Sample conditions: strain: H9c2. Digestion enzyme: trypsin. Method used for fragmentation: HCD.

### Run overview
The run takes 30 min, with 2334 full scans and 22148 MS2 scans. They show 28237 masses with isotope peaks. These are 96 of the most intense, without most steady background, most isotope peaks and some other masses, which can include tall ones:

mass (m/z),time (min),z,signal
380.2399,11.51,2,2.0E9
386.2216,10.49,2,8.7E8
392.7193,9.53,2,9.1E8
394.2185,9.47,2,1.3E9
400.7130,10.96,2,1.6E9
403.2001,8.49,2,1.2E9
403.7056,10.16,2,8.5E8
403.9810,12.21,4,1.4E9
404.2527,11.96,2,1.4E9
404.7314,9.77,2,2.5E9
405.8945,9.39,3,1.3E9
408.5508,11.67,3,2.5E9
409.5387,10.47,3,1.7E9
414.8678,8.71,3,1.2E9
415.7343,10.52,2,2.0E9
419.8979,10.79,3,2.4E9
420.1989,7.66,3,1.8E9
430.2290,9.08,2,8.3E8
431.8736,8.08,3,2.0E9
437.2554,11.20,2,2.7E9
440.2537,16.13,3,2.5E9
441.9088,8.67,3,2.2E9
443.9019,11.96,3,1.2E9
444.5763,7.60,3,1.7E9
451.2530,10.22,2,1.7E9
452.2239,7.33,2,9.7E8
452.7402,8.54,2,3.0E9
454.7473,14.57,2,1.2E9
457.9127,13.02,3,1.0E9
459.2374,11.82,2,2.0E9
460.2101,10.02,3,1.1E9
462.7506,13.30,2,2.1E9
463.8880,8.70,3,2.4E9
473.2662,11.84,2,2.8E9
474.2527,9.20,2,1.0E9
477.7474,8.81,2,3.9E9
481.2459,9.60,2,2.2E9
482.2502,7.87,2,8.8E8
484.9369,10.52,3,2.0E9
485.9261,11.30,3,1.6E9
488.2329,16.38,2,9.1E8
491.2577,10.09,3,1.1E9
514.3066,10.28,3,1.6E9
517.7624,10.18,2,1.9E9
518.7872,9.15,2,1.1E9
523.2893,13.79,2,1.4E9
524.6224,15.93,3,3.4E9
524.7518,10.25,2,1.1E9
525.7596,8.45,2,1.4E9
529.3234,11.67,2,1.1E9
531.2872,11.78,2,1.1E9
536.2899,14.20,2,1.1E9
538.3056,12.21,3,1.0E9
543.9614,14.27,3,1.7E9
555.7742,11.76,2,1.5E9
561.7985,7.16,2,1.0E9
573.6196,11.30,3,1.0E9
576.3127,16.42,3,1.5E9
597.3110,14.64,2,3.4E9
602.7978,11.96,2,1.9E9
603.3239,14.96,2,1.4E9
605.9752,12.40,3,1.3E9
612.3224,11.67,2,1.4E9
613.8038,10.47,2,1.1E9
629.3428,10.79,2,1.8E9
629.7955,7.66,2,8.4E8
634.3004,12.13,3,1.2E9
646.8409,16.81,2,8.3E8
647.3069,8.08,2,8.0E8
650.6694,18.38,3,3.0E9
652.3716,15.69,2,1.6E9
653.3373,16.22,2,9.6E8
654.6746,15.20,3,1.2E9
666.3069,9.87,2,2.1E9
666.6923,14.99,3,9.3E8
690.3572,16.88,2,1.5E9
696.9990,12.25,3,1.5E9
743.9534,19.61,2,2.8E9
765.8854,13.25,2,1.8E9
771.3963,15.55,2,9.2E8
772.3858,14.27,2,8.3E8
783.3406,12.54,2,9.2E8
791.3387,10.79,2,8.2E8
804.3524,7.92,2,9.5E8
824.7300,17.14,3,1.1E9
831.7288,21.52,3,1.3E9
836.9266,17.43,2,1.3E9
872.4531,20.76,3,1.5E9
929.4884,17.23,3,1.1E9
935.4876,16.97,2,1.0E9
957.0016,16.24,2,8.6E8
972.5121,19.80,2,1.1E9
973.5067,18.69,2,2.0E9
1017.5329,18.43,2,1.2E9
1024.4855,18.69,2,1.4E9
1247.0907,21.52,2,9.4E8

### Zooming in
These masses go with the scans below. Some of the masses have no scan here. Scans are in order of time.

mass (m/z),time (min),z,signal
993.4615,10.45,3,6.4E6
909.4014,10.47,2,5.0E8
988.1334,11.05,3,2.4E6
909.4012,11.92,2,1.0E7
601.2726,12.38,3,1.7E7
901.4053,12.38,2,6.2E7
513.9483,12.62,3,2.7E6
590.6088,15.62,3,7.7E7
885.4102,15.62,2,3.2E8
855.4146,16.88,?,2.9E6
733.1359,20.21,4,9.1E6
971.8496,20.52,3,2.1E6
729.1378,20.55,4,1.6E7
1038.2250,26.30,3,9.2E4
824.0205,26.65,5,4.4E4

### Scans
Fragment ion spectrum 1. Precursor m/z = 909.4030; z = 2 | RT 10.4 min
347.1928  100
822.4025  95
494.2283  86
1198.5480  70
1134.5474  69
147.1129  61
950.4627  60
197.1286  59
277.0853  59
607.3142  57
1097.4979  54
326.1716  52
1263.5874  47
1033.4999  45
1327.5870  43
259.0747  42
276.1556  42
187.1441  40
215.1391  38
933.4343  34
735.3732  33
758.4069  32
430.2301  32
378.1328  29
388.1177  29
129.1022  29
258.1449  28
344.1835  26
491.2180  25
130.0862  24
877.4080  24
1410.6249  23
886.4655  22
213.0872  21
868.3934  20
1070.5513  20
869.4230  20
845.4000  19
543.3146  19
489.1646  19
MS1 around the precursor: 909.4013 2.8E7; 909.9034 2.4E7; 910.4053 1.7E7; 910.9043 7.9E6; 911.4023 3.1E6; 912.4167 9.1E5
ID: LTEMETM[+31.9898]QSQLM[+15.9949]AEK (likely); alternatively LTEM[+31.9898]ETMQSQLM[+15.9949]AEK (unlikely)
The doubt is over which residue is modified.
Ions assigned under the best match:
y(1)-H2O 129.10
y(1)-NH3 130.09
y(1) 147.11
a(2) 187.14
b(2)-H2O 197.13
b(2) 215.14
y(2)-H2O 258.14
y(2) 276.16
b(3)-H2O 326.17
b(3) 344.18
y(3) 347.19
y(4)-CH4SO 430.23
y(4) 494.23
y(5)-CH4SO 543.31
y(5) 607.31
y(6) 735.37
y(7)-CH4SO 758.41
y(7) 822.40
p-CH4SO(2+) 877.41
y(8)-CH4SO 886.47
y(8)-NH3 933.43
y(8) 950.46
y(12)-CH4SO 1410.62

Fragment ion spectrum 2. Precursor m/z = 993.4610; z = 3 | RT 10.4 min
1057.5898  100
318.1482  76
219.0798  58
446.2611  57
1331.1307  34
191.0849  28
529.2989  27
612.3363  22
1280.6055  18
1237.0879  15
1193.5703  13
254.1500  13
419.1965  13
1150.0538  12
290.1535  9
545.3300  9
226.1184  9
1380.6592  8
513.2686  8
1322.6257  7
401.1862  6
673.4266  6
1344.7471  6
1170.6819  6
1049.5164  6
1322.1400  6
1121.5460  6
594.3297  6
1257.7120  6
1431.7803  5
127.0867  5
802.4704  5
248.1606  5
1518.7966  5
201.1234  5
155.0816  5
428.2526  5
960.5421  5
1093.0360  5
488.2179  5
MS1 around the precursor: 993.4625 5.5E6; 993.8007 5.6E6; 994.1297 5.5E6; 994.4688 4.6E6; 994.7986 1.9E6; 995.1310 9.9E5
ID: M[+15.9949]AVTSSSGGSSGSSSSSSSSSIPSAEKVPTTK (confident)
Ions assigned:
b(2)-CH4SO 155.08
a(2) 191.08
int(VT) 201.12
b(2) 219.08
y(2) 248.16
b(3)-CH4SO 254.15
a(3) 290.15
b(3) 318.15
b(4)-H2O 401.19
b(4) 419.20
y(4)-H2O 428.25
y(4) 446.26
b(5)-H2O 488.22
int(PSAEK) 513.27
y(10)(2+) 529.30
y(5) 545.33
int(PSAEKV) 612.34
y(6) 673.43
y(7) 802.47
y(9) 960.54
y(22)(2+) 1049.52
y(10) 1057.59
y(23)(2+) 1093.04
y(24)(2+) 1121.55
y(25)(2+) 1150.05
y(11) 1170.68
y(26)(2+) 1193.57
y(27)(2+) 1237.09
y(12) 1257.71
y(28)(2+) 1280.61
y(29)-H2O(2+) 1322.14
y(29)-NH3(2+) 1322.63
y(29)(2+) 1331.13
y(13) 1344.75
y(30)(2+) 1380.66
y(14) 1431.78
y(15) 1518.80

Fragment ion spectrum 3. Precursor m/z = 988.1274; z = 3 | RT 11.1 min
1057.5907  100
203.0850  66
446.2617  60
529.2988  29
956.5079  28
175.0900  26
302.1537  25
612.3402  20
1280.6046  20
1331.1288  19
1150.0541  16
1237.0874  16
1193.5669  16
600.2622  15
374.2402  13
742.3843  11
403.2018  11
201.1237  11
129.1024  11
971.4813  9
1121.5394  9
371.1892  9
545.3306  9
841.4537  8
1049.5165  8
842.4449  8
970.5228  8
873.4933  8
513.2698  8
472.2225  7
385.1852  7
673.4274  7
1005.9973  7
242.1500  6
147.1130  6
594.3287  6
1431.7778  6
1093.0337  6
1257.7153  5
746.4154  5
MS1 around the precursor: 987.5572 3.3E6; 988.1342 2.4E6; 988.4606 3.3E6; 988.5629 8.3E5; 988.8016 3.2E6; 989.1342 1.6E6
Relative to scan 2, this peptide measures about 16.00 Da lighter. The peaks in common include scan 2's y(22)(2+), y(23)(2+), y(24)(2+), y(25)(2+), y(26)(2+), y(27)(2+), y(28)(2+) and y(29)(2+). Moved by the same mass: that scan's b(2) to 203.09, b(3) to 302.15, b(4) to 403.20.
ID: MAVTSSSGGSSGSSSSSSSSSIPSAEKVPTTK (confident)
Ions assigned:
y(1)-H2O 129.10
y(1) 147.11
a(2) 175.09
int(VT) 201.12
b(2) 203.09
b(3) 302.15
b(4) 403.20
y(4) 446.26
b(5)-H2O 472.22
int(PSAEK) 513.27
y(10)(2+) 529.30
y(5) 545.33
int(PSAEKV) 612.34
y(6) 673.43
y(21)(2+) 1006.00
y(22)(2+) 1049.52
y(10) 1057.59
y(23)(2+) 1093.03
y(24)(2+) 1121.54
y(25)(2+) 1150.05
y(26)(2+) 1193.57
y(27)(2+) 1237.09
y(12) 1257.72
y(28)(2+) 1280.60
y(29)(2+) 1331.13
y(14) 1431.78

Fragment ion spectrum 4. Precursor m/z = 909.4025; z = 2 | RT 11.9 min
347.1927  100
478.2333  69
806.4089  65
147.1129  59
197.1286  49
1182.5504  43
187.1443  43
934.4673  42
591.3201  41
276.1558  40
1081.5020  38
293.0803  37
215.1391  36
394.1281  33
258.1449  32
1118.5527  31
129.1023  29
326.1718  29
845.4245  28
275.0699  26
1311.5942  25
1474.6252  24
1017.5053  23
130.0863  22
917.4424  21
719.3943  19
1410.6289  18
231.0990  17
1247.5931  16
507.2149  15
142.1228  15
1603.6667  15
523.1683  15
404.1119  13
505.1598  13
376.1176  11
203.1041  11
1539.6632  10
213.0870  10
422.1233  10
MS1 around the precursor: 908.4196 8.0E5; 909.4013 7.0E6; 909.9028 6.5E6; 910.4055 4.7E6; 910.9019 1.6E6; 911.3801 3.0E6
ID: LTEM[+31.9898]ETM[+15.9949]QSQLMAEK (probable)
Ions assigned:
y(1)-H2O 129.10
y(1)-NH3 130.09
y(1) 147.11
a(2) 187.14
b(2)-H2O 197.13
int(TE-CO) 203.10
int(TE-H2O) 213.09
b(2) 215.14
int(TE) 231.10
y(2)-H2O 258.14
int(EM[+31.9898]-H2O) 275.07
y(2) 276.16
int(EM[+31.9898]) 293.08
b(3)-H2O 326.17
y(3) 347.19
int(TEM[+31.9898]-H2O) 376.12
int(TEM[+31.9898]) 394.13
int(EM[+31.9898]E-H2O) 404.11
int(EM[+31.9898]E) 422.12
y(4) 478.23
b(4) 507.21
int(TEM[+31.9898]E) 523.17
y(5) 591.32
y(7) 806.41
y(8)-NH3 917.44
y(8) 934.47
y(9)-CH4SO 1017.51
y(9) 1081.50
y(10)-CH4SO 1118.55
y(10) 1182.55
y(11)-CH4SO 1247.59
y(11) 1311.59
y(12)-CH4SO 1410.63
y(12) 1474.63
y(13)-CH4SO 1539.66
y(13) 1603.67

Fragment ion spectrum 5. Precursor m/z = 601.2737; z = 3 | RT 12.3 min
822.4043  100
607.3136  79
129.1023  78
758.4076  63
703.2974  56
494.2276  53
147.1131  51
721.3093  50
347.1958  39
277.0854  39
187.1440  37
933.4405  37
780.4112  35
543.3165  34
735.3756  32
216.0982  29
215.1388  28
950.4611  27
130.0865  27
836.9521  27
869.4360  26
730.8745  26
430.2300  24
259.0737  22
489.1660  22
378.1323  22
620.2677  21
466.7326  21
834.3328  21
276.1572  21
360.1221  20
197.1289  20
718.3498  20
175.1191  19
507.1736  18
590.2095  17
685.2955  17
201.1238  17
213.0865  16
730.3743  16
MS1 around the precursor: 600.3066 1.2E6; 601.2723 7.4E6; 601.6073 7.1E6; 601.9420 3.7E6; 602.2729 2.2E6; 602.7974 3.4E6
Relative to scan 4, this peptide measures about 15.99 Da lighter. The peaks in common include that scan's b(2), y(1), y(2) and y(3).
ID: LTEM[+15.9949]ETMQSQLM[+15.9949]AEK (confident)
Ions assigned:
y(1)-H2O 129.10
y(1)-NH3 130.09
y(1) 147.11
a(2) 187.14
b(2)-H2O 197.13
b(2) 215.14
int(QS) 216.10
int(EM[+15.9949]-H2O) 259.07
y(2) 276.16
int(EM[+15.9949]) 277.09
y(3) 347.20
int(TEM[+15.9949]-H2O) 360.12
int(TEM[+15.9949]) 378.13
y(4)-CH4SO 430.23
y(8)-H2O(2+) 466.73
y(4) 494.23
int(TEM[+15.9949]E) 507.17
y(5)-CH4SO 543.32
y(5) 607.31
b(5) 620.27
b(6)-H2O 703.30
y(6)-NH3 718.35
b(6) 721.31
y(6) 735.38
y(7)-CH4SO 758.41
y(7) 822.40
b(7)-H2O 834.33
y(8)-NH3 933.44
y(8) 950.46

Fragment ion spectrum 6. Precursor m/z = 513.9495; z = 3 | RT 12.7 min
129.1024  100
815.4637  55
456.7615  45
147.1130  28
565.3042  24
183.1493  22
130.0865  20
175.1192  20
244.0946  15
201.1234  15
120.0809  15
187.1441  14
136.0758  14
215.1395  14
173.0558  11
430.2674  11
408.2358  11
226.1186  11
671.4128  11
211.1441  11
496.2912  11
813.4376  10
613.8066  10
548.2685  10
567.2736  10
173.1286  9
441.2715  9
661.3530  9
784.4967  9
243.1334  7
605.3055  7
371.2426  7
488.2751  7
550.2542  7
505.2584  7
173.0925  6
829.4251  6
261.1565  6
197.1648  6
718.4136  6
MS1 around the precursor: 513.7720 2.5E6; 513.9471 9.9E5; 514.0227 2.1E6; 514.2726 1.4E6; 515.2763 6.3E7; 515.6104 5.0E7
ID: VTIQDGIYAAHPVR (probable)
Ions assigned:
imm. Y 136.08
a(2) 173.13
y(1) 175.12
b(2) 201.12
y(3) 371.24
y(11)-NH3(2+) 605.31
y(12)-H2O(2+) 661.35
y(7) 813.44

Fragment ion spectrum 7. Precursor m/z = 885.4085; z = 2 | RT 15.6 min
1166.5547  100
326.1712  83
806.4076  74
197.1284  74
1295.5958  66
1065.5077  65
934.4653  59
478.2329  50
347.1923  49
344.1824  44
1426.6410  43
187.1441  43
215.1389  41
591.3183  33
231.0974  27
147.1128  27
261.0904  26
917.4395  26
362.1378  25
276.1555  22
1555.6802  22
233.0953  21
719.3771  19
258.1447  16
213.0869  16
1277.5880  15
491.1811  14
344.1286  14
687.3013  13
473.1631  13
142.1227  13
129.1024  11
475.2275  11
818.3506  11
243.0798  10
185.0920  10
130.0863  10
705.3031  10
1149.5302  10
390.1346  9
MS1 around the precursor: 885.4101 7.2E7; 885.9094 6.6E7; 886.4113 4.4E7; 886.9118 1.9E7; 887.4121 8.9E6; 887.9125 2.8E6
Against scan 5, this peptide measures about 32.00 Da lighter. Shared peaks include that scan's b(2), y(1), y(2) and y(3).
ID: LTEMETMQSQLMAEK (confident)
Ions assigned:
y(1)-H2O 129.10
y(1)-NH3 130.09
y(1) 147.11
a(2) 187.14
b(2)-H2O 197.13
int(TE-H2O) 213.09
b(2) 215.14
int(TE) 231.10
int(TM) 233.10
int(EM-H2O) 243.08
y(2)-H2O 258.14
int(EM) 261.09
y(2) 276.16
b(3)-H2O 326.17
int(TEM-H2O) 344.13
b(3) 344.18
y(3) 347.19
int(TEM) 362.14
int(EME) 390.13
y(4) 478.23
int(TEME) 491.18
y(5) 591.32
b(6)-H2O 687.30
y(6) 719.38
y(7) 806.41
y(8)-NH3 917.44
y(8) 934.47
y(9) 1065.51
y(10)-NH3 1149.53
y(10) 1166.55
y(11)-H2O 1277.59
y(11) 1295.60
y(12) 1426.64
y(13) 1555.68

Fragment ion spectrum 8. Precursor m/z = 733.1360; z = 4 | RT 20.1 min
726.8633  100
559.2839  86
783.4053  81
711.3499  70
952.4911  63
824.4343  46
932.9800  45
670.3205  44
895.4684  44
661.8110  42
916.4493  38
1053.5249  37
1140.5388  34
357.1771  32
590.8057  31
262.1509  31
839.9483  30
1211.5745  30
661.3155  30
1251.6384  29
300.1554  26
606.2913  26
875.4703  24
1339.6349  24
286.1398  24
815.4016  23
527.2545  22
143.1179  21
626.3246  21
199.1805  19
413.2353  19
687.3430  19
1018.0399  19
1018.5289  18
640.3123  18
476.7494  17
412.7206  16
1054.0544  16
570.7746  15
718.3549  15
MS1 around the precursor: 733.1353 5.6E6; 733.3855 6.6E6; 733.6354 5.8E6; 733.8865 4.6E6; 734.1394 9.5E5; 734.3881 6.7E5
ID: EHLLM[+15.9949]ALAGIDALLIQASHTQQPAESR (probable); alternatively HELLM[+15.9949]ALAGIDALLIQASHTQQPAESR (unlikely)
Two adjacent residues could be the other way round.
Ions assigned under the best match:
y(2) 262.15
int(GID) 286.14
int(IDA) 300.16
int(AGID) 357.18
b(7)(2+) 412.72
b(9)(2+) 476.75
y(9)(2+) 527.25
y(5) 559.28
y(10)(2+) 570.77
b(11)(2+) 590.81
y(11)(2+) 606.29
b(12)(2+) 626.32
b(5) 640.31
y(12)-H2O(2+) 661.32
y(12)-NH3(2+) 661.81
y(12)(2+) 670.32
y(6) 687.34
b(6) 711.35
y(13)-NH3(2+) 718.35
y(13)(2+) 726.86
y(14)(2+) 783.41
y(7) 815.40
b(7) 824.43
y(15)(2+) 839.95
y(16)(2+) 875.47
b(8) 895.47
y(8) 916.45
y(17)(2+) 932.98
b(9) 952.49
y(19)(2+) 1018.04
y(10) 1140.54
y(11) 1211.57
b(12) 1251.64
y(12) 1339.63

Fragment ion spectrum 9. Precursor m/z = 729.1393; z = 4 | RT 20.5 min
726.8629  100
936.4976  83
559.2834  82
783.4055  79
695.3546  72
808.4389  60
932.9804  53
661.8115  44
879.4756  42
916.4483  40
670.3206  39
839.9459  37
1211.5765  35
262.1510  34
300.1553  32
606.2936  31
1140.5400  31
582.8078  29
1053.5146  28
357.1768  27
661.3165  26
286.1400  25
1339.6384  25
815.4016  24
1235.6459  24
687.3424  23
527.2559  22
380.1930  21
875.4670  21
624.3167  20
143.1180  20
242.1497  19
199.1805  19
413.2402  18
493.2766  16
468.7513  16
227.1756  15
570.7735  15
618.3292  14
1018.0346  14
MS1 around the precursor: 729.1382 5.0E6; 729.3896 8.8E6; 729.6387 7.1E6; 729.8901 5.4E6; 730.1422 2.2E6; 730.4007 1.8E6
Relative to scan 8, this peptide measures about 15.99 Da lighter. The peaks in common include that scan's y(12), y(12)(2+), y(13)(2+), y(14)(2+), y(15)(2+), y(16)(2+), y(17)(2+) and y(19)(2+). Shifted by that mass: that scan's b(5) to 624.32, b(6) to 695.35, b(7) to 808.44, b(8) to 879.48, b(9) to 936.50.
ID: EHLLMALAGIDALLIQASHTQQPAESR (probable); alternatively HELLMALAGIDALLIQASHTQQPAESR (unlikely)
Two adjacent residues could be the other way round.
Ions assigned under the best match:
int(LL-CO) 199.18
int(LL) 227.18
int(IQ) 242.15
y(2) 262.15
int(GID) 286.14
int(IDA) 300.16
int(AGID) 357.18
b(3) 380.19
int(IDAL) 413.24
b(9)(2+) 468.75
b(4) 493.28
y(9)(2+) 527.26
y(5) 559.28
y(10)(2+) 570.77
b(11)(2+) 582.81
y(11)(2+) 606.29
b(12)(2+) 618.33
b(5) 624.32
y(12)-H2O(2+) 661.32
y(12)-NH3(2+) 661.81
y(12)(2+) 670.32
y(6) 687.34
b(6) 695.35
y(13)(2+) 726.86
y(14)(2+) 783.41
b(7) 808.44
y(7) 815.40
y(15)(2+) 839.95
y(16)(2+) 875.47
b(8) 879.48
y(8) 916.45
y(17)(2+) 932.98
b(9) 936.50
y(19)(2+) 1018.03
y(9) 1053.51
y(10) 1140.54
y(11) 1211.58
b(12) 1235.65
y(12) 1339.64

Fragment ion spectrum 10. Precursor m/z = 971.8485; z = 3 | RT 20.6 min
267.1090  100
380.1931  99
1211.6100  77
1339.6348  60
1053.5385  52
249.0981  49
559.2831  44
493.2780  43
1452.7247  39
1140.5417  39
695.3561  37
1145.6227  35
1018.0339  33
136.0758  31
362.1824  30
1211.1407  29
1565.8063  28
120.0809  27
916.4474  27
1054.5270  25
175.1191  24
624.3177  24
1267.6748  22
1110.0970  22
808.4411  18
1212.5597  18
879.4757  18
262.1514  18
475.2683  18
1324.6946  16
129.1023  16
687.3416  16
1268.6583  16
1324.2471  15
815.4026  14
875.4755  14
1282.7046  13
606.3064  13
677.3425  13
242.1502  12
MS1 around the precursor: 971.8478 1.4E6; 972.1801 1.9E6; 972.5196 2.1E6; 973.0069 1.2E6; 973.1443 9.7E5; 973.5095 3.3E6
The same neutral mass as scan 9, in a different charge state and at about the same time. Shared peaks include that scan's y(5), y(6), y(7), y(8), y(10), y(12), y(16)(2+) and y(19)(2+).
ID: EHLLMALAGIDALLIQASHTQQPAESR (confident)
Ions assigned:
y(1) 175.12
int(IQ) 242.15
b(2)-H2O 249.10
y(2) 262.15
b(2) 267.11
b(3)-H2O 362.18
b(3) 380.19
b(4)-H2O 475.27
b(4) 493.28
y(5) 559.28
b(5)-H2O 606.31
b(5) 624.32
b(6)-H2O 677.34
y(6) 687.34
b(6) 695.36
b(7) 808.44
y(7) 815.40
y(16)(2+) 875.48
b(8) 879.48
y(8) 916.45
y(19)(2+) 1018.03
y(21)(2+) 1110.10
y(10) 1140.54
y(22)(2+) 1145.62
y(23)(2+) 1211.14
y(24)(2+) 1267.67
y(12) 1339.63
y(13) 1452.72
y(14) 1565.81

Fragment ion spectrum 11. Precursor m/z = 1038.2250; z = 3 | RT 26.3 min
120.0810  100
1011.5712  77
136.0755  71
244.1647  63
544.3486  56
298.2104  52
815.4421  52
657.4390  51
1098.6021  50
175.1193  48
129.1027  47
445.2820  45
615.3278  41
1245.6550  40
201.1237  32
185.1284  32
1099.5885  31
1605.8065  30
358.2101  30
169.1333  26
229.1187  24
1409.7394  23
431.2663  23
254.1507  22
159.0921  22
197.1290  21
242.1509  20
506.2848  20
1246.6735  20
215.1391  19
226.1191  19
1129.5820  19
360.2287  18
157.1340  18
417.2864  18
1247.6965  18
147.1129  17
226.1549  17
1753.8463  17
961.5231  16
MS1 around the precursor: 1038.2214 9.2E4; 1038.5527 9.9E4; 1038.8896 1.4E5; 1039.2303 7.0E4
ID: ALLFVILSPVGSYFSN[+0.9840]GTFSPVSLWANPK (possible); alternatively ALLFVILSPVGSYFSNGTFSPVSLWANPK selected as M+1 (possible)
A deamidated peptide is hard to tell from a heavier isotope of the unmodified one.
Ions assigned under the best match:
imm. F 120.08
y(1)-H2O 129.10
imm. Y 136.08
y(1) 147.11
a(2) 157.13
imm. W 159.09
int(PV-CO) 169.13
b(2) 185.13
int(PV) 197.13
int(LS) 201.12
y(2)-H2O 226.15
y(2) 244.16
int(PVG) 254.15
b(3) 298.21
y(3) 358.21
int(LFV) 360.23
a(4) 417.29
b(4) 445.28
y(9)(2+) 506.28
b(5) 544.35
y(5) 615.33
b(6) 657.44
y(7) 815.44
y(9) 1011.57
y(10) 1098.60
y(11) 1245.66
y(15) 1605.81

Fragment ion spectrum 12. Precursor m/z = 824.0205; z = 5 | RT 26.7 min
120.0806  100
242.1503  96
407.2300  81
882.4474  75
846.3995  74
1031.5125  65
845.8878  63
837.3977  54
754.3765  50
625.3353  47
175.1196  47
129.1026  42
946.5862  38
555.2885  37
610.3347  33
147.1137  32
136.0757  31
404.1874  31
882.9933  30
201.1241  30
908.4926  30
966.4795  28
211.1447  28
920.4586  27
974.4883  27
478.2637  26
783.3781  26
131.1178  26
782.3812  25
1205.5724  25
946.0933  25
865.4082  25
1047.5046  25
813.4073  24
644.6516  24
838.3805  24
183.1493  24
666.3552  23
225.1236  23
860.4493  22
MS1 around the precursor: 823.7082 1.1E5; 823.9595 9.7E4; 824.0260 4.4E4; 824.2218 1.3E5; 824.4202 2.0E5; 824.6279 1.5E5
ID: KKFEFVEPLLSFLQGLFTFYHEGYELAQEFAPYK (probable)
Ions assigned:
imm. F 120.08
b(2)(2+) 129.10
imm. Y 136.08
y(1) 147.11
y(3) 407.23
y(4) 478.26
y(5) 625.34
y(6) 754.38
y(7)-NH3 865.41
y(7) 882.45
b(7) 908.49
b(24)(3+) 974.49
y(20)(2+) 1205.57

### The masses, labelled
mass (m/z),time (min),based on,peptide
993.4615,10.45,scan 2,M[+15.9949]AVTSSSGGSSGSSSSSSSSSIPSAEKVPTTK
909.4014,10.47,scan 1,LTEMETM[+31.9898]QSQLM[+15.9949]AEK (site uncertain)
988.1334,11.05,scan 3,MAVTSSSGGSSGSSSSSSSSSIPSAEKVPTTK
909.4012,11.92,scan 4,LTEM[+31.9898]ETM[+15.9949]QSQLMAEK
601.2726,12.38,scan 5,LTEM[+15.9949]ETMQSQLM[+15.9949]AEK
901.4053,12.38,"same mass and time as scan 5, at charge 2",LTEM[+15.9949]ETMQSQLM[+15.9949]AEK
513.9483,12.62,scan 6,VTIQDGIYAAHPVR
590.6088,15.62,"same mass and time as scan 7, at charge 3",LTEMETMQSQLMAEK
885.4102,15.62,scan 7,LTEMETMQSQLMAEK
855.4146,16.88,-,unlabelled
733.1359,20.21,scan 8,EHLLM[+15.9949]ALAGIDALLIQASHTQQPAESR
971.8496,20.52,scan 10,EHLLMALAGIDALLIQASHTQQPAESR
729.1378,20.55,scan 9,EHLLMALAGIDALLIQASHTQQPAESR
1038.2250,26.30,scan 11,ALLFVILSPVGSYFSN[+0.9840]GTFSPVSLWANPK (uncertain)
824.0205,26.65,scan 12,KKFEFVEPLLSFLQGLFTFYHEGYELAQEFAPYK